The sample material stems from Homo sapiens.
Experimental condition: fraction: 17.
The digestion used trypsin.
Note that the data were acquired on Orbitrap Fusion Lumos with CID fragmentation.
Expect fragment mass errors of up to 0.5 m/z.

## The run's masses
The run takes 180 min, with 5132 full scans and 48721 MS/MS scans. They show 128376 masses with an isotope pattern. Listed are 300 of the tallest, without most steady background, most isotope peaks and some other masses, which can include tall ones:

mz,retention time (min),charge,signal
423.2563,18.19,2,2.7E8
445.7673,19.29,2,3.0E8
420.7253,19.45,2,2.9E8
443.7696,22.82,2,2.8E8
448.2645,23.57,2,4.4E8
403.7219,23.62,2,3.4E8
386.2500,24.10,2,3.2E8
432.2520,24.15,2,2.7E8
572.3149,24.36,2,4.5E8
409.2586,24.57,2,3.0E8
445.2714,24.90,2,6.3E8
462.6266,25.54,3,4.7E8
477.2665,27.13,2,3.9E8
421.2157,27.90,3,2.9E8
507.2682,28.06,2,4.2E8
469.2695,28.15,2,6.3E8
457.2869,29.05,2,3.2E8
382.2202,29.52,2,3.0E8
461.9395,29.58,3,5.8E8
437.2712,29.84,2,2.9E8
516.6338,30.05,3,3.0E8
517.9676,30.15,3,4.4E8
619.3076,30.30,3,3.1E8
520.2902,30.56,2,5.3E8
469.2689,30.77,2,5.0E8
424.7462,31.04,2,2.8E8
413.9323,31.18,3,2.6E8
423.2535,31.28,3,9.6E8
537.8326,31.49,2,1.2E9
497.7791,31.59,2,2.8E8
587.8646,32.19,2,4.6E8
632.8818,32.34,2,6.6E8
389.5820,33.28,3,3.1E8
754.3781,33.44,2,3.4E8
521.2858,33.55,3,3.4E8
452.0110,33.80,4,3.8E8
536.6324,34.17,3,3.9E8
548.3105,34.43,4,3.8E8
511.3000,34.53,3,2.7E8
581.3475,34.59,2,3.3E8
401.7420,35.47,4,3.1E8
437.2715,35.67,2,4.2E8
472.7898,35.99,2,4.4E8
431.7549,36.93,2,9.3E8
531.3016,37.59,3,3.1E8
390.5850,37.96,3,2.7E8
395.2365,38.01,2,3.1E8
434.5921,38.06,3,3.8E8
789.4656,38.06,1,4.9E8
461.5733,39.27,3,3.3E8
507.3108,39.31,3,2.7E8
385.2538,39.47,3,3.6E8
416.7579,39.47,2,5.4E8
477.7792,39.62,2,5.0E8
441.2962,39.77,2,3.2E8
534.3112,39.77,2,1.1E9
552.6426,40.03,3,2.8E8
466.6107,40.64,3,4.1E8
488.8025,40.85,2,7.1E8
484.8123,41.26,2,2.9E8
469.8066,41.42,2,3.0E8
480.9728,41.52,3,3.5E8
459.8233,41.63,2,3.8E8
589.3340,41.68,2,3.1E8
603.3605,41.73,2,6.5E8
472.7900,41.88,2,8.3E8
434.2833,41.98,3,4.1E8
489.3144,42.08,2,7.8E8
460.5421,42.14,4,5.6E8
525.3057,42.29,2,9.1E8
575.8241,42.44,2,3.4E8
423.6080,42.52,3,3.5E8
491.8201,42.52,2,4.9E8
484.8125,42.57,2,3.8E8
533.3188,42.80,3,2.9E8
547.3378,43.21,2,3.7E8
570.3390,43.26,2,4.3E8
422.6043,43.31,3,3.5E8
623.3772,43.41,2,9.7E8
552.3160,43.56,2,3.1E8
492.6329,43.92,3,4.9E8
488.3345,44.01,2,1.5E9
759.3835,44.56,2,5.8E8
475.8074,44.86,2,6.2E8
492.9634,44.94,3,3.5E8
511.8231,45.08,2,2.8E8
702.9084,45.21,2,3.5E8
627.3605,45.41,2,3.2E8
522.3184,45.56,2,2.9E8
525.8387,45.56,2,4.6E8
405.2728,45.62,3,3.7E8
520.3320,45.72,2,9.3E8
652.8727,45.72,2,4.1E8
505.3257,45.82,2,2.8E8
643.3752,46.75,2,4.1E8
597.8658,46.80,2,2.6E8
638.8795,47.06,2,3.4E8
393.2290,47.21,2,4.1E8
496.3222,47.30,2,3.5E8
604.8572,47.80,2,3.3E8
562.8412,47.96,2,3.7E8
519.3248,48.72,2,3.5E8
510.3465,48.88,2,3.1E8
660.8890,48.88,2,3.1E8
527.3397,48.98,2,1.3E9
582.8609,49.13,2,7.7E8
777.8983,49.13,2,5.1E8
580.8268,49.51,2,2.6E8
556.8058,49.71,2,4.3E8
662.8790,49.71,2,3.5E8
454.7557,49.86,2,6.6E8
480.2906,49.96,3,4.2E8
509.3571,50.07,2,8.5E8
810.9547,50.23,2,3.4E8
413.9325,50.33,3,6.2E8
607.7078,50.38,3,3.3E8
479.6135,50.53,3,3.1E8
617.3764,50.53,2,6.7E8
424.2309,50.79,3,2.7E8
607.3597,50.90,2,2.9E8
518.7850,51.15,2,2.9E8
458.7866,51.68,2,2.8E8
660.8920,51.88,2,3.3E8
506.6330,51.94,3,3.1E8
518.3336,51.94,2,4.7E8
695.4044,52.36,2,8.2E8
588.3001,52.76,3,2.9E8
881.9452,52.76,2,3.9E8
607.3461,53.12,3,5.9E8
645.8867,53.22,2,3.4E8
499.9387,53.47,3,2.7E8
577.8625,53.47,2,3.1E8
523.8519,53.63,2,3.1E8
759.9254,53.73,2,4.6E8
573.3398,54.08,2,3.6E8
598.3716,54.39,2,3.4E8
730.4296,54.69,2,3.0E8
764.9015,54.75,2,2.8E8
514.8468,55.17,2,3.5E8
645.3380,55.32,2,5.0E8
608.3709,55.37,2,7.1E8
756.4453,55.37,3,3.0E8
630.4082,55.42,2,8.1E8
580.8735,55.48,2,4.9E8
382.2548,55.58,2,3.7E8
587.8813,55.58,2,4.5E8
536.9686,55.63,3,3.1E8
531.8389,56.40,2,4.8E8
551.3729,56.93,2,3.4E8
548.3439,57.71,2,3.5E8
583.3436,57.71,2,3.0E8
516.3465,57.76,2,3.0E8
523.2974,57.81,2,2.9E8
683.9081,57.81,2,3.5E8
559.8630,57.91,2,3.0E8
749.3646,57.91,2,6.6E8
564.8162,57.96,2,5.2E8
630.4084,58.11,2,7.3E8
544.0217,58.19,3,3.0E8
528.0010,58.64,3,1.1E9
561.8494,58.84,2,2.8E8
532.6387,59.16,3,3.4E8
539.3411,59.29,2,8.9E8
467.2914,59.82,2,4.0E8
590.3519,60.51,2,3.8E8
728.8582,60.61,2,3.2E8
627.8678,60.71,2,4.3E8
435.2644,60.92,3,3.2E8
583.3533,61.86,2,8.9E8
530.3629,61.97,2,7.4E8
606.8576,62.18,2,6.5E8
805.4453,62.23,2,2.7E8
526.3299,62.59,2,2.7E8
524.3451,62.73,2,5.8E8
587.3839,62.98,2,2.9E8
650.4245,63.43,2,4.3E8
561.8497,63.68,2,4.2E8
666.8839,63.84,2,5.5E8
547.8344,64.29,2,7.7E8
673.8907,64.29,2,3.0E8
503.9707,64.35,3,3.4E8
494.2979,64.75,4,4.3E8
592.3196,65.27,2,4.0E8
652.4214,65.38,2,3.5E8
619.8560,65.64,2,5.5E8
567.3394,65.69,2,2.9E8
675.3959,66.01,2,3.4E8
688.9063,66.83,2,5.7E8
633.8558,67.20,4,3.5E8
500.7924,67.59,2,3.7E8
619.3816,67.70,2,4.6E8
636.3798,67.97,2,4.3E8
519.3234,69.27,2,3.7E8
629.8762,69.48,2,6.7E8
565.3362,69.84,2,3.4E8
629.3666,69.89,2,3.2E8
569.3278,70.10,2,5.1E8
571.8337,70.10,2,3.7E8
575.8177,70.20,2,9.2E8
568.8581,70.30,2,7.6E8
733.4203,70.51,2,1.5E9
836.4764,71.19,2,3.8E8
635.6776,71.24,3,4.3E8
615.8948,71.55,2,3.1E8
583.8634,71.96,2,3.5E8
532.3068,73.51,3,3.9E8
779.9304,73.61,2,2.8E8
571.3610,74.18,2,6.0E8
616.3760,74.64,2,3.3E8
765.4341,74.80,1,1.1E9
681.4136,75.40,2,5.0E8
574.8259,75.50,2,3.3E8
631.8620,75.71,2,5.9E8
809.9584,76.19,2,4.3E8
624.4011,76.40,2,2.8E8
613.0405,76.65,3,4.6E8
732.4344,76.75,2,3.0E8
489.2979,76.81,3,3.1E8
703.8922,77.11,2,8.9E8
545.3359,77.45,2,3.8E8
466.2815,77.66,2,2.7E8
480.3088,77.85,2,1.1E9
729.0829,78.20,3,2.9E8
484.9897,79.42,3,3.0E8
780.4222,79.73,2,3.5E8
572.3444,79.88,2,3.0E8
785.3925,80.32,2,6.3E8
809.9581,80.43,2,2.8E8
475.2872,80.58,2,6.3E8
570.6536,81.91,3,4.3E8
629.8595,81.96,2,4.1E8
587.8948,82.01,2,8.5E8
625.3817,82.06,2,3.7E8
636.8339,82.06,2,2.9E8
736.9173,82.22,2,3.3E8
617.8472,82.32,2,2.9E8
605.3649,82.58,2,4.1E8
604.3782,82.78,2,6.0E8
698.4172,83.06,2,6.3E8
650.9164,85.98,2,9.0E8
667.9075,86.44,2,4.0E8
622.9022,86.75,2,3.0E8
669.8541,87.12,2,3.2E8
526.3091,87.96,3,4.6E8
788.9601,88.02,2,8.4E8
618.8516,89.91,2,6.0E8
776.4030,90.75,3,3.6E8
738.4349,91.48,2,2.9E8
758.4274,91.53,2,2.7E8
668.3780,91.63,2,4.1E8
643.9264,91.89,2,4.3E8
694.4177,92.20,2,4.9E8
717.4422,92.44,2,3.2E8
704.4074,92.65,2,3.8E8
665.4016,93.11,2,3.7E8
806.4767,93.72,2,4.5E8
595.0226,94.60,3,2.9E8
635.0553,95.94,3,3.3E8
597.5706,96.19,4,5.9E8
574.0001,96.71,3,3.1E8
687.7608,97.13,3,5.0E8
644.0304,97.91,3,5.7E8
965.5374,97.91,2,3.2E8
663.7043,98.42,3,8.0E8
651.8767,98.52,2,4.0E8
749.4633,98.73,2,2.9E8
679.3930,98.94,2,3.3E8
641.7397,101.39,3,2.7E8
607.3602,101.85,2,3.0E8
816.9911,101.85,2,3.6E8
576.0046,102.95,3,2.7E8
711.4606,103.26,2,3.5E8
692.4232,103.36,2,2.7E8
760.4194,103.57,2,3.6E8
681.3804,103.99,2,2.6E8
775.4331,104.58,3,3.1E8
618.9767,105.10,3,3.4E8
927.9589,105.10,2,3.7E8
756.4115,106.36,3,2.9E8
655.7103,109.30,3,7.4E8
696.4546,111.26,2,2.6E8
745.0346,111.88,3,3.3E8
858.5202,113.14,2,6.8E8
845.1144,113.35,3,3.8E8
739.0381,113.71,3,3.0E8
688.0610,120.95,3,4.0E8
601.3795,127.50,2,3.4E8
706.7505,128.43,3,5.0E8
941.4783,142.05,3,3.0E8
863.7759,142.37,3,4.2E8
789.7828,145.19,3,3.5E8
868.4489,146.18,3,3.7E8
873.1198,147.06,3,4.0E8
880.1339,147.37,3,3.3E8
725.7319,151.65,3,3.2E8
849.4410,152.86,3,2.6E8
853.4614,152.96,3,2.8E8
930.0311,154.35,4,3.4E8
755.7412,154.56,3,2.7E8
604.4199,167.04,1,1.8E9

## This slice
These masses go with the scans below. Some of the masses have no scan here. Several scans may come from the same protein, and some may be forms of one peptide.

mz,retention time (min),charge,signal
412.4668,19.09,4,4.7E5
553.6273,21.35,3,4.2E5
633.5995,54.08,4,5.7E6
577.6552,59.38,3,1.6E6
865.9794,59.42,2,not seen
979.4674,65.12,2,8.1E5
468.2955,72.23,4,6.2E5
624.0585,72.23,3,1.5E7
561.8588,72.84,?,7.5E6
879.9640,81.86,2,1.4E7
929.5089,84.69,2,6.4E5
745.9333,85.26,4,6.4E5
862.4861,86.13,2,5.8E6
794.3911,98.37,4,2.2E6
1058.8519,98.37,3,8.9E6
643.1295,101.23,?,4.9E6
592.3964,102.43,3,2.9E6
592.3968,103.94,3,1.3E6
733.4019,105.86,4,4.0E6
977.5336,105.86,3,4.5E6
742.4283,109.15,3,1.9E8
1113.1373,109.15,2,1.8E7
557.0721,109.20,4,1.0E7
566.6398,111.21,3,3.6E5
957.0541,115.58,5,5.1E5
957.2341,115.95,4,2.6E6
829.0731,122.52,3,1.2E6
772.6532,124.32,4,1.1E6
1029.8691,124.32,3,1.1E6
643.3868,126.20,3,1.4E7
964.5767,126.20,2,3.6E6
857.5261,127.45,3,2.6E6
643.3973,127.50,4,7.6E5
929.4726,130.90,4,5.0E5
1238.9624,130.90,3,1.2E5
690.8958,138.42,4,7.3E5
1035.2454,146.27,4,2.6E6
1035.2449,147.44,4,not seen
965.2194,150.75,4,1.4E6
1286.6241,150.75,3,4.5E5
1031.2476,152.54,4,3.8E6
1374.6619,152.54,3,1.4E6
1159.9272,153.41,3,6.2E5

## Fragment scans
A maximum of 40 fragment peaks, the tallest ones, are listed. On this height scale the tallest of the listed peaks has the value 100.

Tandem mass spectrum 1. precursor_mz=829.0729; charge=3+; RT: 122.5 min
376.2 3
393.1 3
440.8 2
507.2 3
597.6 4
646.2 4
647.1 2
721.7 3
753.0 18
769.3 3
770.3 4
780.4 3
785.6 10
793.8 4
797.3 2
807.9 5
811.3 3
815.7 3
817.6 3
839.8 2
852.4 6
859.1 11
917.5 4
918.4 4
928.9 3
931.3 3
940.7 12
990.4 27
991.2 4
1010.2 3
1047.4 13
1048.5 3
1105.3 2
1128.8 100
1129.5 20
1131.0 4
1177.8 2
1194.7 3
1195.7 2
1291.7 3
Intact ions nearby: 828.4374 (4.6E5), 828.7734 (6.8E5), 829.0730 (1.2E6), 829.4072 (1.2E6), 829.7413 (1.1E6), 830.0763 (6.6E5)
Ranked matches:
- [TMT6plex]-YMGSHIPESPLQFYVNYPN 0.99
Explained peaks: 507.2 = y4, 769.3 = y6, 785.6 = b12++, 859.1 = b13++, 940.7 = b14++, 990.4 = b15++, 1047.4 = y18++ or b16++, 1128.8 = b17++

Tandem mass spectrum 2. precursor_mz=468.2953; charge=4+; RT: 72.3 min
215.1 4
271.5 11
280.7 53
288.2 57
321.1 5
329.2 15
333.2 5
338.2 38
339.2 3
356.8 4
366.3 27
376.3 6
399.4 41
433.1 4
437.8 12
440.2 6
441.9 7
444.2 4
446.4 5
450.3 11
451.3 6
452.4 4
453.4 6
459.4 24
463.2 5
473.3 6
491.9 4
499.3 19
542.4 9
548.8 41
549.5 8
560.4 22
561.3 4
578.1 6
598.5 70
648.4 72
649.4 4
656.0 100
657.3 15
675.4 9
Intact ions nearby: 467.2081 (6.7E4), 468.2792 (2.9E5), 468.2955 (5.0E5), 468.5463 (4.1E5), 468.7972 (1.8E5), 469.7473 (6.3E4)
Ranked matches:
- [TMT6plex]-VPVK[TMT6plex]DVVDPSK[TMT6plex] 0.99
Explained peaks: 280.7 = y3++, 329.2 = b1, 338.2 = y4++, 376.3 = y1, 437.8 = y6++, 441.9 = b4++, 446.4 = y2-NH3, 463.2 = y2, 499.3 = b5++, 542.4 = y3-H2O, 548.8 = b6++, 560.4 = y3, 561.3 = y3 M+1, 598.5 = b7++, 656.0 = b8++, 657.3 = y4-H2O, 675.4 = y4

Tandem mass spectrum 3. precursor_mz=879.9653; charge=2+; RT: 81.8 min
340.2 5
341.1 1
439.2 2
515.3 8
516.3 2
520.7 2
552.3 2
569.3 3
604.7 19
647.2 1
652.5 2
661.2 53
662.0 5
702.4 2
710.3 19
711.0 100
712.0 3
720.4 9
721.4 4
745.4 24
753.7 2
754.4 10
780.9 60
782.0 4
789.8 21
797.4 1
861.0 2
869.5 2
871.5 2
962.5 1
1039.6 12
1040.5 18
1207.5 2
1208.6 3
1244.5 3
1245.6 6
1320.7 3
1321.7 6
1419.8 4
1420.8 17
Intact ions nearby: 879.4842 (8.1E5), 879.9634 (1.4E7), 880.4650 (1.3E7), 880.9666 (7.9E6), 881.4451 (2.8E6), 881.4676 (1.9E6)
Ranked matches:
- [TMT6plex]-VGEPGQAGNPALVSAY 0.90
Explained peaks: 340.2 = y3, 439.2 = y4, 515.3 = b3, 516.3 = b3 M+1, 552.3 = y5, 702.4 = y7-H2O, 720.4 = y7, 721.4 = y7 M+1, 797.4 = b6, 962.5 = y10, 1039.6 = b9, 1207.5 = b11, 1244.5 = y13, 1320.7 = b12, 1419.8 = b13

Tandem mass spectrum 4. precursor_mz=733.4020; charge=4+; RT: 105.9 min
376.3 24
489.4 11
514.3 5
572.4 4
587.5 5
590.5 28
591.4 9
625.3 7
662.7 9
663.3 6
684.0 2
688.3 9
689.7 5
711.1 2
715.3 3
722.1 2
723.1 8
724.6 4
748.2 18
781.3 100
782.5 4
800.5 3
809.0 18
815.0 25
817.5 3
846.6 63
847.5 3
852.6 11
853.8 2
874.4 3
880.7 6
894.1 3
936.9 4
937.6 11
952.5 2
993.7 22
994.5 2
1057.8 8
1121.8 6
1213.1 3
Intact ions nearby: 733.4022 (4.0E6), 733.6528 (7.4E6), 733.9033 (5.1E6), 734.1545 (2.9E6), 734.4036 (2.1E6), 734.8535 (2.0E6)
Ranked matches:
- [TMT6plex]-WEDRGPSGQGQGQFLIQQVTLK[TMT6plex] 0.90
Explained peaks: 376.3 = y1, 489.4 = y2, 590.5 = y3, 591.4 = y3 M+1, 689.7 = y4, 800.5 = y5-NH3, 817.5 = y5, 880.7 = b14++, 952.5 = b6-H2O, 993.7 = b16++, 1057.8 = b17++ or b7, 1121.8 = b18++

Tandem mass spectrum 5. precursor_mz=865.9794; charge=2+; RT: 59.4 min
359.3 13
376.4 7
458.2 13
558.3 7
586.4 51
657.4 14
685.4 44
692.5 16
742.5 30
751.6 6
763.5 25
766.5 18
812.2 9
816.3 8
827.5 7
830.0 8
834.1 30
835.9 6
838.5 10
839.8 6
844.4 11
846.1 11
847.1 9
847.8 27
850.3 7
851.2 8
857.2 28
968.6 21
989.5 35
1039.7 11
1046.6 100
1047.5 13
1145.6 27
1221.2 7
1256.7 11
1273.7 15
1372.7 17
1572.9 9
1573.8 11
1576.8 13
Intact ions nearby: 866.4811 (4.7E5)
Ranked matches:
- [TMT6plex]-EVQVGPEAGMQK[TMT6plex] 0.99
Explained peaks: 359.3 = b1 or y1-NH3, 376.4 = y1, 458.2 = b2, 558.3 = a3, 586.4 = b3, 657.4 = a4, 685.4 = b4, 692.5 = y4, 742.5 = b5, 763.5 = y5, 857.2 = prec-H2O++, 968.6 = b7, 989.5 = y7, 1039.7 = b8, 1046.6 = y8, 1047.5 = y8 M+1, 1145.6 = y9, 1256.7 = y10-NH3, 1273.7 = y10, 1372.7 = y11

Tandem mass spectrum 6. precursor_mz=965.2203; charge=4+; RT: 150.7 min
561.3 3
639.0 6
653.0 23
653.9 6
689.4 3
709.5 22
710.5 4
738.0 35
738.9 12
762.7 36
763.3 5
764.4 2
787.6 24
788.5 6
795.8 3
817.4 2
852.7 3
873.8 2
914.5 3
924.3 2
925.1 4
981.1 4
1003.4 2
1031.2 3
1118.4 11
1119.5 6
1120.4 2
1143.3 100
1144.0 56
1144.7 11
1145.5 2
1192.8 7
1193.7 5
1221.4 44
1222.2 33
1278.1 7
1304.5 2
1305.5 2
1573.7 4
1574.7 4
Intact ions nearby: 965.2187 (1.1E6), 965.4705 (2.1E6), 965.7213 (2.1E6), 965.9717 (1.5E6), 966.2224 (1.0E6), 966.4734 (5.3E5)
Ranked matches:
- [TMT6plex]-EAMQQADDWLGVPQVITPEEIIHPDVDEHSVM 0.90
Explained peaks: 561.3 = b3, 653.0 = b9++, 689.4 = b4, 709.5 = b10++, 738.0 = b11++, 762.7 = y20+++, 787.6 = b12++, 817.4 = b5, 873.8 = y15++, 924.3 = y16++, 981.1 = y17++, 1003.4 = b7, 1118.4 = b8, 1119.5 = b8 M+1, 1143.3 = y20++, 1144.0 = y30+++, 1192.8 = y21++, 1221.4 = y22++, 1304.5 = b9, 1573.7 = b12, 1574.7 = b12 M+1

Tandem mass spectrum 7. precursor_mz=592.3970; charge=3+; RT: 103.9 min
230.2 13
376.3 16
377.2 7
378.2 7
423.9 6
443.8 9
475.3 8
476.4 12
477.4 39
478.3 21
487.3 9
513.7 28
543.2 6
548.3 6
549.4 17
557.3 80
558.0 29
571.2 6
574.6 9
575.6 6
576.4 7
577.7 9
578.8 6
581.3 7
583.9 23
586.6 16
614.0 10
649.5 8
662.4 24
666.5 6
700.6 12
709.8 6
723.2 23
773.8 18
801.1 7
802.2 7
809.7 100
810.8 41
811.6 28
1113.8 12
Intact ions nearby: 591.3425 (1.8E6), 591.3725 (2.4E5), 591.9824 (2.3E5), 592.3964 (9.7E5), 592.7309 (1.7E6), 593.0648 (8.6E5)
Ranked matches:
- [TMT6plex]-TFALPGIIK[TMT6plex]K[TMT6plex] 0.99
Explained peaks: 376.3 = y1, 423.9 = y3++, 549.4 = b3, 557.3 = y6++, 586.6 = prec-H2O+++, 614.0 = y7++, 649.5 = y8++, 662.4 = b4, 700.6 = b9++, 723.2 = y9++, 1113.8 = y6

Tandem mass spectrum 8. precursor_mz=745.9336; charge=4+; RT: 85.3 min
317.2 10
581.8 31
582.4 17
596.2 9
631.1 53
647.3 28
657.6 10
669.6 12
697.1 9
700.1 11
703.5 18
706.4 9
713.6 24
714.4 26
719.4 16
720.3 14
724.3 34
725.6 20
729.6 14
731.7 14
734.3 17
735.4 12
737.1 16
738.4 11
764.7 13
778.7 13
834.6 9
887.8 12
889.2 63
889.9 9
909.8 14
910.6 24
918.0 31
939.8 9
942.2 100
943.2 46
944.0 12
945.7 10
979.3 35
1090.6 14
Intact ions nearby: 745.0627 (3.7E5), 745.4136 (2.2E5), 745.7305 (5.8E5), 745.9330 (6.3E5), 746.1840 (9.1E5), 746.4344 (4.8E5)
Ranked matches:
- [TMT6plex]-SPFEVSVDK[TMT6plex]AQGDASK[TMT6plex]VTAK[TMT6plex] 0.90
Explained peaks: 317.2 = b1, 581.8 = y7++, 631.1 = y12+++, 647.3 = y4, 669.6 = y13+++, 724.3 = b9++, 731.7 = y15+++ or y10++, 764.7 = y16+++, 889.2 = y19+++, 945.7 = b14++, 1090.6 = b8

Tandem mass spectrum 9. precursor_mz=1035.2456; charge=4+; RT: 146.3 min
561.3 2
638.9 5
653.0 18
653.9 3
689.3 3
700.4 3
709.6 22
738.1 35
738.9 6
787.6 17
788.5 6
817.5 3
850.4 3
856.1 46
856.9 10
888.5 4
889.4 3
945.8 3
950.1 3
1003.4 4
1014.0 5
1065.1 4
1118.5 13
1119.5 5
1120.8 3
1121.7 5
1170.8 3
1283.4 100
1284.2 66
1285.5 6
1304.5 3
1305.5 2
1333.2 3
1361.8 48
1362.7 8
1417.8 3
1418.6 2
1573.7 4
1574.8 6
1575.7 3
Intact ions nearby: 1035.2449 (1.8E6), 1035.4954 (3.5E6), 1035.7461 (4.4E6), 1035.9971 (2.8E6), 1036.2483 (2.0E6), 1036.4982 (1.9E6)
Compared with scan 6, the neutral mass is about 280.10 Da heavier. Recurring here: scan 6's b7, b8, b9, b9++, b10++, b11++, b12 and b12++. Moved by the same mass, divided by the ion's charge: scan 6's y15++ to 1014.0 (y17++ here), y20++ to 1283.4 (y22++ here), y20+++ to 856.1 (y22+++ here).
Ranked matches:
- [TMT6plex]-EAMQQADDWLGVPQVITPEEIIHPDVDEHSVM[Oxidation]TY 0.80
- something else 0.20
Explained peaks: 561.3 = b3, 653.0 = b9++, 689.3 = b4, 709.6 = b10++, 738.1 = b11++, 787.6 = b12++, 856.1 = y22+++, 888.5 = b6, 1003.4 = b7, 1014.0 = y17++, 1118.5 = b8, 1119.5 = b8 M+1, 1170.8 = y20++, 1283.4 = y22++, 1304.5 = b9, 1305.5 = b9 M+1, 1573.7 = b12

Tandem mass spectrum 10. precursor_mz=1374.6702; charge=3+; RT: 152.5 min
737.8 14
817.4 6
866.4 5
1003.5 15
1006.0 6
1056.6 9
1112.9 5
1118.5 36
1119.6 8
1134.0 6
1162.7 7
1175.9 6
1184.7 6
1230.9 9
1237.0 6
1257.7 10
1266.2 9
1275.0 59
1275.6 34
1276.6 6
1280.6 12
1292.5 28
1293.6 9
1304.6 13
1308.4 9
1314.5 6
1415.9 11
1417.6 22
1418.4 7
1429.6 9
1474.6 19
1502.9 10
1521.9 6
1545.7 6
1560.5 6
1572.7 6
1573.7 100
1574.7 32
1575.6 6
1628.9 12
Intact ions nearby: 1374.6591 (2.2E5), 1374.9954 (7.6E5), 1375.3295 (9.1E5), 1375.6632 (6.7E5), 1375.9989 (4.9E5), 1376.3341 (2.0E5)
Against scan 6, the neutral mass is about 264.14 Da heavier. Recurring here: scan 6's b5, b7, b8, b9 and b12. Shifted by that mass, divided by the ion's charge: that scan's y17++ to 1112.9 (y19++ here), y20++ to 1275.0 (y22++ here).
Ranked matches:
- [TMT6plex]-EAMQQADDWLGVPQVITPEEIIHPDVDEHSVMTY 0.90
Explained peaks: 817.4 = b5, 866.4 = y7, 1003.5 = b7, 1056.6 = y18++ or b17++, 1112.9 = y19++, 1118.5 = b8, 1119.6 = b8 M+1, 1162.7 = y20++, 1266.2 = y22-H2O++, 1275.0 = y22++, 1280.6 = b32+++, 1292.5 = y11, 1293.6 = y11 M+1, 1304.6 = b9, 1415.9 = b23++, 1417.6 = b10, 1418.4 = b10 M+1, 1429.6 = y12, 1474.6 = b11, 1502.9 = y26++, 1521.9 = b25++, 1545.7 = a12, 1560.5 = y27++, 1573.7 = b12, 1574.7 = b12 M+1, 1628.9 = b27++

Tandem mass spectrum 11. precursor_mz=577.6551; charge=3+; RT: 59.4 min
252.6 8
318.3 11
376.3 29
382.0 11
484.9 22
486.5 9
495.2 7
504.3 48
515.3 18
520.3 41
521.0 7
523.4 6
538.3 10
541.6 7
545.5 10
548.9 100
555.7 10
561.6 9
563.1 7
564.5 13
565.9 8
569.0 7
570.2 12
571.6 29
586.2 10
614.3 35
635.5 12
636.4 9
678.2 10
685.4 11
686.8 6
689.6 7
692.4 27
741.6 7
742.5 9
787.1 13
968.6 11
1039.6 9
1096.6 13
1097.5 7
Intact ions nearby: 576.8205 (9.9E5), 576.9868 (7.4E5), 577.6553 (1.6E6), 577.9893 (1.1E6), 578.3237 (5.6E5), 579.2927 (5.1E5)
The same neutral mass as scan 5, in a different charge state and at about the same time. Recurring here: that scan's b3, b4, b5, b7, b8, y1 and y4.
Ranked matches:
- [TMT6plex]-EVQVGPEAGMQK[TMT6plex] 0.99
Explained peaks: 252.6 = y2++, 318.3 = y3++, 376.3 = y1, 484.9 = b7++, 495.2 = y7++, 504.3 = y2, 520.3 = b8++, 548.9 = b9++, 564.5 = y9-H2O++, 571.6 = prec-H2O+++, 586.2 = b3, 614.3 = b10++, 635.5 = y3, 685.4 = b4, 686.8 = y11++, 692.4 = y4, 742.5 = b5, 968.6 = b7, 1039.6 = b8, 1096.6 = b9, 1097.5 = b9 M+1

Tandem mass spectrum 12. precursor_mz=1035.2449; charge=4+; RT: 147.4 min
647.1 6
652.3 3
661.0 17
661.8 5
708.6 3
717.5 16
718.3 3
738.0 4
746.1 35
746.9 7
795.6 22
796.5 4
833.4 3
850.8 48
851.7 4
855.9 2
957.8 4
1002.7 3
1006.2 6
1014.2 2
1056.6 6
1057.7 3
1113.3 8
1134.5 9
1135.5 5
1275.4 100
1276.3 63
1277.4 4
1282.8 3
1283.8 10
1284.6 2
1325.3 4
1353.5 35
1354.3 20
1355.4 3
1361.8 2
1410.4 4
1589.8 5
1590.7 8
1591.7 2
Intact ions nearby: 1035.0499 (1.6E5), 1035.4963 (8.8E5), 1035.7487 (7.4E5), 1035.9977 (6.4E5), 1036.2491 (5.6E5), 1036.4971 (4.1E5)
Against scan 10, this peptide measures about 15.96 Da heavier. The peaks in common include scan 10's y22++. Shifted by that mass: scan 10's b5 to 833.4, b8 to 1134.5, b12 to 1589.8.
Ranked matches:
- [TMT6plex]-EAM[Oxidation]QQADDWLGVPQVITPEEIIHPDVDEHSVMTY 0.90
Explained peaks: 647.1 = y11++, 661.0 = b9++, 717.5 = b10++, 746.1 = b11++, 795.6 = b12++, 833.4 = b5, 850.8 = y22+++, 1006.2 = y17++, 1056.6 = y18++, 1113.3 = b18++ or y19++, 1134.5 = b8, 1135.5 = b8 M+1, 1275.4 = y22++, 1353.5 = y24++, 1589.8 = b12

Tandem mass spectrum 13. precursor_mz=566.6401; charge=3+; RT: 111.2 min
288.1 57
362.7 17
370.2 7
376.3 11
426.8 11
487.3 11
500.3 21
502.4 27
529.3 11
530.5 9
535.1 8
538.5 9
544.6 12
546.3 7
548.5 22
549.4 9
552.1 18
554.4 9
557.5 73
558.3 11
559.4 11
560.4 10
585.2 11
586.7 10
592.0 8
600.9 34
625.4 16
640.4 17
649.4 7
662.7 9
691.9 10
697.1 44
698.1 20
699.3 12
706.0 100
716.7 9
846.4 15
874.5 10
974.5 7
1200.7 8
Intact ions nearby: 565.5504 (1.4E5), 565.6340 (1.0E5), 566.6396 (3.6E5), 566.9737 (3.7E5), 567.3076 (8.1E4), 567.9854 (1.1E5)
Ranked matches:
- [TMT6plex]-APLNVQFNSPLPGD 0.99
Explained peaks: 288.1 = y3, 362.7 = b5++, 370.2 = a2, 426.8 = b6++, 500.3 = b7++, 548.5 = b8-H2O++, 557.5 = b8++, 585.2 = y6, 592.0 = b9-H2O++, 600.9 = b9++, 625.4 = b4, 640.4 = b10-H2O++, 649.4 = b10++, 697.1 = b11-H2O++, 706.0 = b11++, 846.4 = y8, 974.5 = y9, 1200.7 = b9

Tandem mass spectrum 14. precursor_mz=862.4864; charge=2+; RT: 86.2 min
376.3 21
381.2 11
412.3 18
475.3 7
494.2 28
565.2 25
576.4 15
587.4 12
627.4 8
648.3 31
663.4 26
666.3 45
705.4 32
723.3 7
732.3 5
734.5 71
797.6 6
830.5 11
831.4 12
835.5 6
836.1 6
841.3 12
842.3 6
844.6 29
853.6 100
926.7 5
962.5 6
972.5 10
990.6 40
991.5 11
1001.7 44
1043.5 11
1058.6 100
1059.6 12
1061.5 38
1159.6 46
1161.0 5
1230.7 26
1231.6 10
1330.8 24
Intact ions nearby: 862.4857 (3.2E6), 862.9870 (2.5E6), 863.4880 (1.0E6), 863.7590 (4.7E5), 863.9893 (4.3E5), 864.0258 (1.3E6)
Ranked matches:
- [TMT6plex]-C[Trioxidation]LATGPGIASTVK[TMT6plex] 0.90
Explained peaks: 376.3 = y1, 381.2 = b1, 475.3 = y2, 494.2 = b2, 565.2 = b3, 576.4 = y3, 648.3 = b4-H2O, 663.4 = y4, 666.3 = b4, 705.4 = b5-H2O, 723.3 = b5, 734.5 = y5, 830.5 = y6-NH3, 853.6 = prec-H2O++, 962.5 = a8, 972.5 = b8-H2O, 990.6 = b8, 991.5 = b8 M+1, 1001.7 = y8, 1043.5 = b9-H2O, 1058.6 = y9, 1059.6 = y9 M+1, 1061.5 = b9, 1159.6 = y10, 1230.7 = y11, 1330.8 = b12-H2O

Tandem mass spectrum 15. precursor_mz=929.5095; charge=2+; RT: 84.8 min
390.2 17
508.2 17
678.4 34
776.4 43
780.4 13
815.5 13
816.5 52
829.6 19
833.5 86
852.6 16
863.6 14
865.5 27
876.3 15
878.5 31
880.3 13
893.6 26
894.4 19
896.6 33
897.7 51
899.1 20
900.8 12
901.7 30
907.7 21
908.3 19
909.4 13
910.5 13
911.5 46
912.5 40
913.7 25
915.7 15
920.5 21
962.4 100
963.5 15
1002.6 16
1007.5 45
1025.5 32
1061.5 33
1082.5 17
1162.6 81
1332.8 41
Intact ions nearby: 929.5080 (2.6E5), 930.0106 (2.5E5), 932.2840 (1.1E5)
Ranked matches:
- GAGIGGLGITVEGPSESK[TMT6plex] 0.99
Explained peaks: 508.2 = b7-H2O, 678.4 = b9-H2O, 776.4 = y5, 780.4 = y14++ or b10-NH3, 815.5 = y6-H2O, 833.5 = y6, 865.5 = y16++, 878.5 = b11-H2O, 896.6 = b11, 920.5 = prec-H2O++, 962.4 = y7, 963.5 = y7 M+1, 1007.5 = b12-H2O, 1025.5 = b12, 1061.5 = y8, 1082.5 = b13, 1162.6 = y9, 1332.8 = y11

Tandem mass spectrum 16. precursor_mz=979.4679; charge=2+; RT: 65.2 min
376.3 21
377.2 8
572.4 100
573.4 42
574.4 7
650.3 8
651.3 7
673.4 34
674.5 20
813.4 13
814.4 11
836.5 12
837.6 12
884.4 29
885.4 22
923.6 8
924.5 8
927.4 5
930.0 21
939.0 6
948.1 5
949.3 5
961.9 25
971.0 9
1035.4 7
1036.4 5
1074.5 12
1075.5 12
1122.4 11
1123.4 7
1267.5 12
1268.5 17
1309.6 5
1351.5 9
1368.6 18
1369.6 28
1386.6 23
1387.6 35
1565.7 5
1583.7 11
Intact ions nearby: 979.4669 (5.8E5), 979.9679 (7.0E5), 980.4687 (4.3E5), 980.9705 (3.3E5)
Ranked matches:
- [TMT6plex]-M[Oxidation]DGTYAC[Trioxidation]SYTPVK[TMT6plex] 0.90
Explained peaks: 376.3 = y1, 572.4 = y3, 573.4 = y3 M+1, 650.3 = b4, 673.4 = y4, 813.4 = b5, 836.5 = y5, 884.4 = b6, 923.6 = y6, 1035.4 = b7, 1036.4 = b7 M+1, 1074.5 = y7, 1122.4 = b8, 1123.4 = b8 M+1, 1267.5 = b9-H2O, 1268.5 = b9-NH3, 1368.6 = b10-H2O, 1386.6 = b10, 1565.7 = b12-NH3

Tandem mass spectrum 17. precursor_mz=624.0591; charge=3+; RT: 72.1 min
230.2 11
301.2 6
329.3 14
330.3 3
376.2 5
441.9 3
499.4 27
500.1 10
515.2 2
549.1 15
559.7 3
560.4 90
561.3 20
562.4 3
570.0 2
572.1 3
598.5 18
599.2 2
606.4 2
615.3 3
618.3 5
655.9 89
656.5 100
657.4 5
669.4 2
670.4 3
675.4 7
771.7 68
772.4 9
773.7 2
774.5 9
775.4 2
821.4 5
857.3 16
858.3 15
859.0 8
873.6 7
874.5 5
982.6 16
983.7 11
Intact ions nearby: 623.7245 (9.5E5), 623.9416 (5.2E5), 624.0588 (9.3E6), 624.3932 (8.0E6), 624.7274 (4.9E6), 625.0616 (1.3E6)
The same neutral mass as scan 2, in a different charge state and at about the same time. Shared peaks include scan 2's b4++, b5++, b6++, b7++, b8++, y1, y3 and y4.
Ranked matches:
- [TMT6plex]-VPVK[TMT6plex]DVVDPSK[TMT6plex] 0.99
Explained peaks: 301.2 = a1, 329.3 = b1, 376.2 = y1, 441.9 = b4++, 499.4 = b5++, 549.1 = b6++, 560.4 = y3, 561.3 = y3 M+1, 598.5 = b7++, 655.9 = b8++, 675.4 = y4, 771.7 = y10++, 774.5 = y5, 775.4 = y5 M+1, 873.6 = y6, 874.5 = y6 M+1

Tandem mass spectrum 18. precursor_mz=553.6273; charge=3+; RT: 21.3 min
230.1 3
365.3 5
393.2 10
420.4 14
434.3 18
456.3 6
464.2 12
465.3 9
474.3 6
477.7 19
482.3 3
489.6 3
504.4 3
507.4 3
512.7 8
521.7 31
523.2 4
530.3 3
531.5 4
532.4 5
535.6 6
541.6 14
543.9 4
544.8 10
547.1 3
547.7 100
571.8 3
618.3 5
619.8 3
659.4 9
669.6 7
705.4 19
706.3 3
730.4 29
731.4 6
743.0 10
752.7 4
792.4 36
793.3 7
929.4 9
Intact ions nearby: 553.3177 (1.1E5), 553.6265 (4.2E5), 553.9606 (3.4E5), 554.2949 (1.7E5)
Ranked matches:
- [TMT6plex]-LTSQAHSSNTVER 0.99
Explained peaks: 434.3 = b6++, 456.3 = y8-H2O++, 477.7 = b7++, 504.4 = y4, 521.7 = b8++, 547.7 = prec-H2O+++, 618.3 = y5, 659.4 = b4, 705.4 = y6, 706.3 = y6 M+1, 730.4 = b5, 731.4 = b5 M+1, 743.0 = b12++, 792.4 = y7, 793.3 = y7 M+1, 929.4 = y8

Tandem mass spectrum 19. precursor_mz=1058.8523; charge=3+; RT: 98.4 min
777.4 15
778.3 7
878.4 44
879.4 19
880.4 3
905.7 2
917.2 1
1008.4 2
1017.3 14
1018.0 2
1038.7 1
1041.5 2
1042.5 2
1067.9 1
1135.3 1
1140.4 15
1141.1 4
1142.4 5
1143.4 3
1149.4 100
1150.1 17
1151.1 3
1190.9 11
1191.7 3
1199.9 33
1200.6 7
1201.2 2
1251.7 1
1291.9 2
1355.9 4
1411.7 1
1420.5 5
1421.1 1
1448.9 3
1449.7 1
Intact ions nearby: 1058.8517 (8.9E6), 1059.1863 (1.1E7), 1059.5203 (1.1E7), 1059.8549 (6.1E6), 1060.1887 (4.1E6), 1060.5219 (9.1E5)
Ranked matches:
- [TMT6plex]-GLVEPVNVVDNGDGTHTVTYTPSQEGPY 0.90
Explained peaks: 777.4 = y7, 778.3 = y7 M+1, 878.4 = y8, 879.4 = y8 M+1, 1017.3 = b18++, 1041.5 = y9, 1042.5 = y9 M+1, 1140.4 = b20-H2O++ or b20-NH3++, 1142.4 = y10, 1143.4 = y10 M+1, 1149.4 = b20++, 1190.9 = b21-H2O++, 1199.9 = b21++, 1291.9 = b23++, 1355.9 = b24++, 1420.5 = b25++, 1448.9 = b26++

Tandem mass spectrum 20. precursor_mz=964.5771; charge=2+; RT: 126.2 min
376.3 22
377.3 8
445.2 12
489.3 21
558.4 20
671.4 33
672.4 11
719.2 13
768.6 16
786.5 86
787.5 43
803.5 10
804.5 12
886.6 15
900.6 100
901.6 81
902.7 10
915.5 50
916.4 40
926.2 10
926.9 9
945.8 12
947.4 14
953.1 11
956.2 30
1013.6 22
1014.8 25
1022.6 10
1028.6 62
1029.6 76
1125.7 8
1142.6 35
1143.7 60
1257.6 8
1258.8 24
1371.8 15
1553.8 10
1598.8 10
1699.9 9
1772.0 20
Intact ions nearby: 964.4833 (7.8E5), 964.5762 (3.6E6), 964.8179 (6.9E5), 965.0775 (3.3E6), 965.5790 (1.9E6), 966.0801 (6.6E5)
Ranked matches:
- [TMT6plex]-TNLLDELPQSVLK[TMT6plex] 0.99
Explained peaks: 376.3 = y1, 377.3 = y1 M+1, 445.2 = b2, 489.3 = y2, 558.4 = b3, 671.4 = b4, 672.4 = b4 M+1, 786.5 = b5, 787.5 = b5 M+1, 803.5 = y5, 900.6 = y6, 915.5 = b6, 1013.6 = y7, 1028.6 = b7, 1125.7 = b8 or y8-NH3, 1142.6 = y8, 1257.6 = y9

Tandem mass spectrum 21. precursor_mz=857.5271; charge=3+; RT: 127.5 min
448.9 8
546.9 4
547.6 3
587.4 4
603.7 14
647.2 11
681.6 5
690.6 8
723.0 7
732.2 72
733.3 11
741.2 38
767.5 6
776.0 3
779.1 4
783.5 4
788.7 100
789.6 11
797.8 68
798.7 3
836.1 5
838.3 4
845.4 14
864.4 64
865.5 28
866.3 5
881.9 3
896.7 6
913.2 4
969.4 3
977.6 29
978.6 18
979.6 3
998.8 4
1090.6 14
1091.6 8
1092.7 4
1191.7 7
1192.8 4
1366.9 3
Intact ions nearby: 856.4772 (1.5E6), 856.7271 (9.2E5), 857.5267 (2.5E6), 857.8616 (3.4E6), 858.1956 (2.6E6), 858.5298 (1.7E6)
Ranked matches:
- [TMT6plex]-K[TMT6plex]PVIPVLSSTILPSTYQIR 0.99
Explained peaks: 448.9 = b4++, 546.9 = b6++, 587.4 = b1, 603.7 = b7++, 647.2 = b8++, 681.6 = b9-H2O++, 690.6 = b9++, 732.2 = b10-H2O++, 741.2 = b10++, 767.5 = y6, 783.5 = b3, 797.8 = b11++, 838.3 = y15++, 845.4 = b12-H2O++ or b12-NH3++, 864.4 = y7, 865.5 = y7 M+1, 896.7 = b4, 977.6 = y8, 978.6 = y8 M+1, 1090.6 = y9, 1091.6 = y9 M+1, 1191.7 = y10, 1192.8 = y10 M+1

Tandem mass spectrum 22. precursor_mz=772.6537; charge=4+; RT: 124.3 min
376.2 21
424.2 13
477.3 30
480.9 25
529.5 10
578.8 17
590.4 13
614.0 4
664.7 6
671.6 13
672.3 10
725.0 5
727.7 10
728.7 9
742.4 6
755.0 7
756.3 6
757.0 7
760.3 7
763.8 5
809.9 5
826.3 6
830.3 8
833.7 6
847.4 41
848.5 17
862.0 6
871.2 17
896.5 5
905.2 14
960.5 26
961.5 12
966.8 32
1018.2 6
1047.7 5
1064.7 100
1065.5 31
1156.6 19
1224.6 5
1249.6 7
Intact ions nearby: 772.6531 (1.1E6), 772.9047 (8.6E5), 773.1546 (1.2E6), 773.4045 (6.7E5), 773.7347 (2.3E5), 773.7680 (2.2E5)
Ranked matches:
- [TMT6plex]-TGDESGALPVPQESIMENVDQAITK[TMT6plex] 0.90
Explained peaks: 376.2 = y1, 424.2 = b7++, 477.3 = y2, 480.9 = b8++, 529.5 = b9++, 578.8 = b10++, 590.4 = y3, 847.4 = b7, 848.5 = b7 M+1, 960.5 = b8, 961.5 = b8 M+1, 966.8 = y15++, 1064.7 = y17++, 1156.6 = b10 or y19++, 1249.6 = b22++

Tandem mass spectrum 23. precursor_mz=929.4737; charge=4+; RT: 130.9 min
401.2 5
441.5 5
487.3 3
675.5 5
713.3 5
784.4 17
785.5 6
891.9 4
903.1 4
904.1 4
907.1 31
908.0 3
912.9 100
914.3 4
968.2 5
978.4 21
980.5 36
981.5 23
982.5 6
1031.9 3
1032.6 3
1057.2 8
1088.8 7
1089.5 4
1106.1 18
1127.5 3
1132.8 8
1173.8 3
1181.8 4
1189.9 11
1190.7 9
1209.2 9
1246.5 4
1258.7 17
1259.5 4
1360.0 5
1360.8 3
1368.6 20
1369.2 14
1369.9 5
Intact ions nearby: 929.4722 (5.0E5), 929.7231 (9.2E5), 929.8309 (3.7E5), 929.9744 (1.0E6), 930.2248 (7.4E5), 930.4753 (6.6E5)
Ranked matches:
- [TMT6plex]-EQPEAPVPFLDSNQENDLLWEEK[TMT6plex]FPER 0.90
Explained peaks: 401.2 = y3, 487.3 = b2, 675.5 = y8++, 713.3 = b4, 784.4 = b5, 785.5 = b5 M+1, 903.1 = y12++, 912.9 = y20+++, 980.5 = b7, 981.5 = b7 M+1, 1031.9 = y14++, 1088.8 = y15++, 1189.9 = y17++, 1368.6 = y20++

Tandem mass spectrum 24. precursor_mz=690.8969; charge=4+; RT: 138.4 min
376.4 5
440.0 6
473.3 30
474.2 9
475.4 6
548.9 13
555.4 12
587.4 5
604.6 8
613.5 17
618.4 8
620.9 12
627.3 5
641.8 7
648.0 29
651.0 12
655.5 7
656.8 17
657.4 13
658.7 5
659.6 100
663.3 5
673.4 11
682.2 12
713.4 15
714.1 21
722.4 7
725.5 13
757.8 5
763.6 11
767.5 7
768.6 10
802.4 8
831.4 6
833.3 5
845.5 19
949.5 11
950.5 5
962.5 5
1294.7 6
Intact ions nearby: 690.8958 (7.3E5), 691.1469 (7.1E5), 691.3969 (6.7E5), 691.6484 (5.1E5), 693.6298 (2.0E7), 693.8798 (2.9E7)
Ranked matches:
- [TMT6plex]-ISATSIFFESMPYK[TMT6plex]LNPK[TMT6plex] 0.90
Explained peaks: 376.4 = y1, 473.3 = y2, 474.2 = y2 M+1, 548.9 = b8++, 587.4 = y3, 613.5 = b9++, 648.0 = b10-H2O++ or y12-H2O+++, 656.8 = b10++, 659.6 = y7++, 713.4 = b11-H2O++, 722.4 = b11++, 768.6 = y9++, 802.4 = b6, 833.3 = y10++, 949.5 = b7, 950.5 = b7 M+1, 1294.7 = b10-H2O

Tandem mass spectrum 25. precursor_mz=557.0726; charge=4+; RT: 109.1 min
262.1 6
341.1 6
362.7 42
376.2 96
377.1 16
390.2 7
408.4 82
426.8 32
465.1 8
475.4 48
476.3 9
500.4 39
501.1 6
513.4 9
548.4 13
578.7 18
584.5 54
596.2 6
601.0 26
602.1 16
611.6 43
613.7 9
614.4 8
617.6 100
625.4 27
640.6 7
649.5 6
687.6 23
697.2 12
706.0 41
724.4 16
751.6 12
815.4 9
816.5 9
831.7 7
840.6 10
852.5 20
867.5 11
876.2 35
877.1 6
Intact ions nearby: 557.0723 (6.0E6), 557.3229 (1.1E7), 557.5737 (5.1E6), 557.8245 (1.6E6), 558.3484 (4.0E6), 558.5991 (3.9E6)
Against scan 13, this peptide measures about 527.36 Da heavier. Shared peaks include that scan's b4, b5++, b6++, b9++, b10++ and b11++. Moved by the same mass: scan 13's y3 to 815.4 (y6 here).
Ranked matches:
- [TMT6plex]-APLNVQFNSPLPGDAVK[TMT6plex] 0.99
Explained peaks: 362.7 = b5++, 376.2 = y1, 377.1 = y1 M+1, 408.4 = y6++, 426.8 = b6++, 475.4 = y2, 476.3 = y2 M+1, 513.4 = y8++, 601.0 = b9++, 613.7 = y10++, 625.4 = b4, 649.5 = b10++, 687.6 = y11++, 697.2 = b11-H2O++, 706.0 = b11++, 724.4 = b5, 751.6 = y12++, 815.4 = y6, 831.7 = b14-H2O++, 840.6 = b14++, 852.5 = b6, 876.2 = b15++

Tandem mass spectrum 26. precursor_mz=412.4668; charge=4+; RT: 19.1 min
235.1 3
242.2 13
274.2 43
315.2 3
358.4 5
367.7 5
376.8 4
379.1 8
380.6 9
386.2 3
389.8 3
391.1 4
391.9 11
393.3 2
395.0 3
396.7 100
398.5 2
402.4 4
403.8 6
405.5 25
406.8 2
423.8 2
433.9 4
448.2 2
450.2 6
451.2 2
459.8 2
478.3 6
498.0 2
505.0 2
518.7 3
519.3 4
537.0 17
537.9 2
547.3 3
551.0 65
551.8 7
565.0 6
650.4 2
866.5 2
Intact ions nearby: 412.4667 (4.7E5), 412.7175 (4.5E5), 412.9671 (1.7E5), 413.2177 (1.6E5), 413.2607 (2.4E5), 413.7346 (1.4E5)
Ranked matches:
- [TMT6plex]-AM[Oxidation]APLHPHPAGM[Oxidation]R 0.99
Explained peaks: 274.2 = y5++, 379.1 = y3, 391.1 = y7++, 433.9 = b6++, 448.2 = b2, 450.2 = y4, 451.2 = y4 M+1, 459.8 = y8++, 519.3 = b3, 547.3 = y5, 551.0 = b8++, 565.0 = y10++, 866.5 = b6

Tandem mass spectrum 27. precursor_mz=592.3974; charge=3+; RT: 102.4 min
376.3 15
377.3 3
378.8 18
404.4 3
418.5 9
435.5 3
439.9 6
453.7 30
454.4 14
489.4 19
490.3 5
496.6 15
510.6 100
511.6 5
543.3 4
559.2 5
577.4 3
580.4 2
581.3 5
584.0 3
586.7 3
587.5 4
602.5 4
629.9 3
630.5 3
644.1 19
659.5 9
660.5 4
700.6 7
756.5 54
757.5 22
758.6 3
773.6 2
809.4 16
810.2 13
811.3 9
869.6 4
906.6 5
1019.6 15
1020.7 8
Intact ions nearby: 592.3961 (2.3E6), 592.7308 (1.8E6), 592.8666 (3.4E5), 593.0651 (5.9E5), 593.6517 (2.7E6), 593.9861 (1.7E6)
Ranked matches:
- [TMT6plex]-K[TMT6plex]TFALPGIIK[TMT6plex] 0.99
Explained peaks: 376.3 = y1, 377.3 = y1 M+1, 378.8 = y5++, 418.5 = b3++, 435.5 = y6++, 453.7 = b4++, 489.4 = y2, 490.3 = y2 M+1, 510.6 = b5++, 587.5 = b1, 602.5 = y3, 644.1 = b8++, 659.5 = y4, 700.6 = b9++, 756.5 = y5, 757.5 = y5 M+1, 869.6 = y6, 906.6 = b4, 1019.6 = b5, 1020.7 = b5 M+1

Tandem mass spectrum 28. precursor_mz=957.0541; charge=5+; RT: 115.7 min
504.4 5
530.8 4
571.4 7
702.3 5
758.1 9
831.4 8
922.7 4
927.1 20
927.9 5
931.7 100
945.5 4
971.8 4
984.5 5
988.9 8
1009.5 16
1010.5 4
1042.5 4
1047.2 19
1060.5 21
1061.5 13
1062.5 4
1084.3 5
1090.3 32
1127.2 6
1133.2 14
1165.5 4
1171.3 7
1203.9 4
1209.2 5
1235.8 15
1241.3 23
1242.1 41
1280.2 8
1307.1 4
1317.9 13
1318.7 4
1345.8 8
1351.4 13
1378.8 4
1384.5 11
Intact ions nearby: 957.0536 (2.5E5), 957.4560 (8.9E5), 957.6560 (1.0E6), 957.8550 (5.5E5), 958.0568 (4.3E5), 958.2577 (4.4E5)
Ranked matches:
- [TMT6plex]-NLNMENDPNNEEIDEVTHPNGNYDTELQALHEMVQQK[TMT6plex] 0.90
Explained peaks: 504.4 = y2, 571.4 = b3, 702.3 = b4, 758.1 = b11++, 831.4 = b5, 945.5 = b6, 1009.5 = y24+++, 1042.5 = b7-H2O, 1047.2 = y25+++, 1060.5 = b7, 1061.5 = b7 M+1, 1090.3 = y26+++, 1133.2 = y27+++, 1241.3 = y30+++, 1317.9 = y32+++

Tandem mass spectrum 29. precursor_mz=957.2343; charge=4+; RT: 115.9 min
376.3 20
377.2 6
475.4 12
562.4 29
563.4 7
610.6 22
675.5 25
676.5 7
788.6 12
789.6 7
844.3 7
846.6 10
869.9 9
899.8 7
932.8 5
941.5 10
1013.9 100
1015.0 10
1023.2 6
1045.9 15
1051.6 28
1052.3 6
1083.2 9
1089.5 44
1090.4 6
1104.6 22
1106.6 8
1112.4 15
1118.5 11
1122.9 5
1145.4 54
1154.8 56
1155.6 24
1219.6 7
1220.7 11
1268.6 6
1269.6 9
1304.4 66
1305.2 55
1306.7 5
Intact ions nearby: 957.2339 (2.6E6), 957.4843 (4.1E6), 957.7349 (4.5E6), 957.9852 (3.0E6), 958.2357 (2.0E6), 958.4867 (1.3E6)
Ranked matches:
- [TMT6plex]-MDC[Carbamidomethyl]QETPEGYK[TMT6plex]VM[Oxidation]YTPMAPGNYLISVK[TMT6plex] 0.55
- [TMT6plex]-M[Oxidation]DC[Carbamidomethyl]QETPEGYK[TMT6plex]VMYTPMAPGNYLISVK[TMT6plex] 0.25
- [TMT6plex]-MDC[Carbamidomethyl]QETPEGYK[TMT6plex]VMYTPM[Oxidation]APGNYLISVK[TMT6plex] 0.05
Positional isomers that this scan does not fully resolve.
Explained peaks under the best match: 376.3 = y1, 377.2 = y1 M+1, 475.4 = y2, 562.4 = y3, 563.4 = y3 M+1, 610.6 = y9++, 675.5 = y4, 676.5 = y4 M+1, 788.6 = y5, 789.6 = y5 M+1, 869.9 = y19+++, 1122.9 = y8, 1145.4 = b15-H2O++, 1154.8 = b15++, 1219.6 = y9, 1268.6 = b17++, 1304.4 = b18++

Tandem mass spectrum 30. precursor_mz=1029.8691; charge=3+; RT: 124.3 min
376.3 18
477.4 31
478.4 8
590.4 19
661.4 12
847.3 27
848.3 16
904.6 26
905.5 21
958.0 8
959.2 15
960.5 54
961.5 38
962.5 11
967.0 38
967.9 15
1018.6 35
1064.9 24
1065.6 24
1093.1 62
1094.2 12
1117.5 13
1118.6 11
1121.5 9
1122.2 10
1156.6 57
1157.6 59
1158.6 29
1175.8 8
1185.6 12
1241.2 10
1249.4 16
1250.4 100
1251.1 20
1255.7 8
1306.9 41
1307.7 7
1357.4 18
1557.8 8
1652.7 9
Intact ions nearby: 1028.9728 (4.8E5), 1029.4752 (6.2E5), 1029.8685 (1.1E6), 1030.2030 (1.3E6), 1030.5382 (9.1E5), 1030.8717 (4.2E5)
The same neutral mass as scan 22, in a different charge state and at about the same time. Recurring here: scan 22's b7, b8, b22++, y1, y2, y3, y15++ and y17++.
Ranked matches:
- [TMT6plex]-TGDESGALPVPQESIMENVDQAITK[TMT6plex] 0.90
Explained peaks: 376.3 = y1, 477.4 = y2, 478.4 = y2 M+1, 590.4 = y3, 661.4 = y4, 847.3 = b7, 848.3 = b7 M+1, 904.6 = y6, 960.5 = b8, 961.5 = b8 M+1, 967.0 = y15++, 1064.9 = y17++, 1117.5 = y8, 1118.6 = y8 M+1, 1121.5 = y18++, 1156.6 = b10 or y19++, 1185.6 = y20++, 1249.4 = b22++

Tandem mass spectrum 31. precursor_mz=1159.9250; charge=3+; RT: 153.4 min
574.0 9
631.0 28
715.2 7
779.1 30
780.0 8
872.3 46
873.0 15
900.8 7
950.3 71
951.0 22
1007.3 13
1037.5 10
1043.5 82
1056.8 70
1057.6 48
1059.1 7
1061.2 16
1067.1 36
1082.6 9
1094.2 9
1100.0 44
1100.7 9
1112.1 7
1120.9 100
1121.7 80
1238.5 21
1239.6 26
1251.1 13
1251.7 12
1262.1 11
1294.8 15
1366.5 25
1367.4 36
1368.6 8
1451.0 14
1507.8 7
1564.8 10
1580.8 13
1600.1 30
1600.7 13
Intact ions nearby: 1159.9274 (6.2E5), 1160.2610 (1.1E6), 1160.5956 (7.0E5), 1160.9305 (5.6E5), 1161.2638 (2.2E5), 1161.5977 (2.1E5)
Ranked matches:
- [TMT6plex]-RALEAFDLDPAQWGVNVQPYSGSPANLAVY 0.90
Explained peaks: 631.0 = b9++, 715.2 = b11++, 779.1 = b12++, 872.3 = b13++, 900.8 = b14++, 950.3 = b15++, 1007.3 = b16++, 1056.8 = b17++, 1120.9 = b18++, 1238.5 = y12, 1251.1 = b20++, 1366.5 = y13 or b23++

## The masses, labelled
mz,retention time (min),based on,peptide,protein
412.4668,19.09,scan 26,[TMT6plex]-AM[Oxidation]APLHPHPAGM[Oxidation]R,POLDIP3
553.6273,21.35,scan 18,[TMT6plex]-LTSQAHSSNTVER,AP4E1
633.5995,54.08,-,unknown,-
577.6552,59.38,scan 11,[TMT6plex]-EVQVGPEAGMQK[TMT6plex],FLNB
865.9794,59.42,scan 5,[TMT6plex]-EVQVGPEAGMQK[TMT6plex],FLNB
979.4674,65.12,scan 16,[TMT6plex]-M[Oxidation]DGTYAC[Trioxidation]SYTPVK[TMT6plex],FLNB
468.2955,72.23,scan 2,[TMT6plex]-VPVK[TMT6plex]DVVDPSK[TMT6plex],FLNB
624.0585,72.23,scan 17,[TMT6plex]-VPVK[TMT6plex]DVVDPSK[TMT6plex],FLNB
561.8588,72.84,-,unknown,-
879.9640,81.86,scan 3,[TMT6plex]-VGEPGQAGNPALVSAY,FLNB
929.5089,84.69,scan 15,GAGIGGLGITVEGPSESK[TMT6plex],FLNB
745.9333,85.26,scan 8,[TMT6plex]-SPFEVSVDK[TMT6plex]AQGDASK[TMT6plex]VTAK[TMT6plex],FLNB
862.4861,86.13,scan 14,[TMT6plex]-C[Trioxidation]LATGPGIASTVK[TMT6plex],FLNB
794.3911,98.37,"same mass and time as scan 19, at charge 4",[TMT6plex]-GLVEPVNVVDNGDGTHTVTYTPSQEGPY,FLNB
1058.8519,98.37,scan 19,[TMT6plex]-GLVEPVNVVDNGDGTHTVTYTPSQEGPY,FLNB
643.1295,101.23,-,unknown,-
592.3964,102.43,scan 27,[TMT6plex]-K[TMT6plex]TFALPGIIK[TMT6plex],FCHO2
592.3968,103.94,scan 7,[TMT6plex]-TFALPGIIK[TMT6plex]K[TMT6plex],FCHO2
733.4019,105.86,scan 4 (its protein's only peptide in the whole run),[TMT6plex]-WEDRGPSGQGQGQFLIQQVTLK[TMT6plex],MOGS (rests on one peptide)
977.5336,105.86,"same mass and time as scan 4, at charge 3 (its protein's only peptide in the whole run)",[TMT6plex]-WEDRGPSGQGQGQFLIQQVTLK[TMT6plex],MOGS (rests on one peptide)
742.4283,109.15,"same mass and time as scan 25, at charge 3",[TMT6plex]-APLNVQFNSPLPGDAVK[TMT6plex],FLNB
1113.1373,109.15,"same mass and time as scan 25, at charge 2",[TMT6plex]-APLNVQFNSPLPGDAVK[TMT6plex],FLNB
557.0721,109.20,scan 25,[TMT6plex]-APLNVQFNSPLPGDAVK[TMT6plex],FLNB
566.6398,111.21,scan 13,[TMT6plex]-APLNVQFNSPLPGD,FLNB
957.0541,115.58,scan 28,[TMT6plex]-NLNMENDPNNEEIDEVTHPNGNYDTELQALHEMVQQK[TMT6plex],PIK3R4
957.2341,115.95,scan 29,[TMT6plex]-MDC[Carbamidomethyl]QETPEGYK[TMT6plex]VM[Oxidation]YTPMAPGNYLISVK[TMT6plex] (site uncertain),FLNB
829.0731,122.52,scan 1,[TMT6plex]-YMGSHIPESPLQFYVNYPN,FLNB
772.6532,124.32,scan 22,[TMT6plex]-TGDESGALPVPQESIMENVDQAITK[TMT6plex],AP4E1
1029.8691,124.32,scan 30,[TMT6plex]-TGDESGALPVPQESIMENVDQAITK[TMT6plex],AP4E1
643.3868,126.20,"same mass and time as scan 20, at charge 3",[TMT6plex]-TNLLDELPQSVLK[TMT6plex],VRK2
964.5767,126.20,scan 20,[TMT6plex]-TNLLDELPQSVLK[TMT6plex],VRK2
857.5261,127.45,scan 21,[TMT6plex]-K[TMT6plex]PVIPVLSSTILPSTYQIR,PIK3R4
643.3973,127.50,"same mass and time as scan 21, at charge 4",[TMT6plex]-K[TMT6plex]PVIPVLSSTILPSTYQIR,PIK3R4
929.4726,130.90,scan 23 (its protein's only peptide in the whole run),[TMT6plex]-EQPEAPVPFLDSNQENDLLWEEK[TMT6plex]FPER,DONSON (rests on one peptide)
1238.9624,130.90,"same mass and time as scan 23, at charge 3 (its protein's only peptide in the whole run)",[TMT6plex]-EQPEAPVPFLDSNQENDLLWEEK[TMT6plex]FPER,DONSON (rests on one peptide)
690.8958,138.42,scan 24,[TMT6plex]-ISATSIFFESMPYK[TMT6plex]LNPK[TMT6plex],SHMT2
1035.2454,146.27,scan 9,[TMT6plex]-EAMQQADDWLGVPQVITPEEIIHPDVDEHSVM[Oxidation]TY (uncertain),"FLNB, if the peptide is right"
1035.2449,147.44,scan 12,[TMT6plex]-EAM[Oxidation]QQADDWLGVPQVITPEEIIHPDVDEHSVMTY,FLNB
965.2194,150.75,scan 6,[TMT6plex]-EAMQQADDWLGVPQVITPEEIIHPDVDEHSVM,FLNB
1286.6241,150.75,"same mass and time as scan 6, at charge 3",[TMT6plex]-EAMQQADDWLGVPQVITPEEIIHPDVDEHSVM,FLNB
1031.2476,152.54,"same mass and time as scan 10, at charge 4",[TMT6plex]-EAMQQADDWLGVPQVITPEEIIHPDVDEHSVMTY,FLNB
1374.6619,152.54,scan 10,[TMT6plex]-EAMQQADDWLGVPQVITPEEIIHPDVDEHSVMTY,FLNB
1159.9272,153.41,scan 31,[TMT6plex]-RALEAFDLDPAQWGVNVQPYSGSPANLAVY,SHMT2

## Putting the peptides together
- Scans 1, 2, 3, 5, 6, 8, 10, 11, 12, 13, 14, 15, 16, 17, 19, 25 and 29: 14 peptides of Filamin-B (FLNB, O75369). These scans cover residues 200-233, 341-360, 540-551, 700-712, 878-894, 1355-1372, 1413-1423, 1464-1491, 1617-1629, 1802-1820, 2375-2390 and 2429-2455 of its 2602 residues. Scan 9 may belong here too.
- Scans 7 and 27: 2 peptides of F-BAR domain only protein 2 (FCHO2, Q0JRZ9). These scans cover residues 288-298 of its 810 residues.
- Scans 18, 22 and 30: 2 peptides of AP-4 complex subunit epsilon-1 (AP4E1, Q9UPM8). These scans cover residues 561-573 and 723-747 of its 1137 residues.
- Scans 21 and 28: 2 peptides of Phosphoinositide 3-kinase regulatory subunit 4 (PIK3R4, Q99570). These scans cover residues 504-540 and 918-936 of its 1358 residues.
- Scans 24 and 31: 2 peptides of Serine hydroxymethyltransferase, mitochondrial (SHMT2, P34897). These scans cover residues 122-151 and 183-200 of its 504 residues.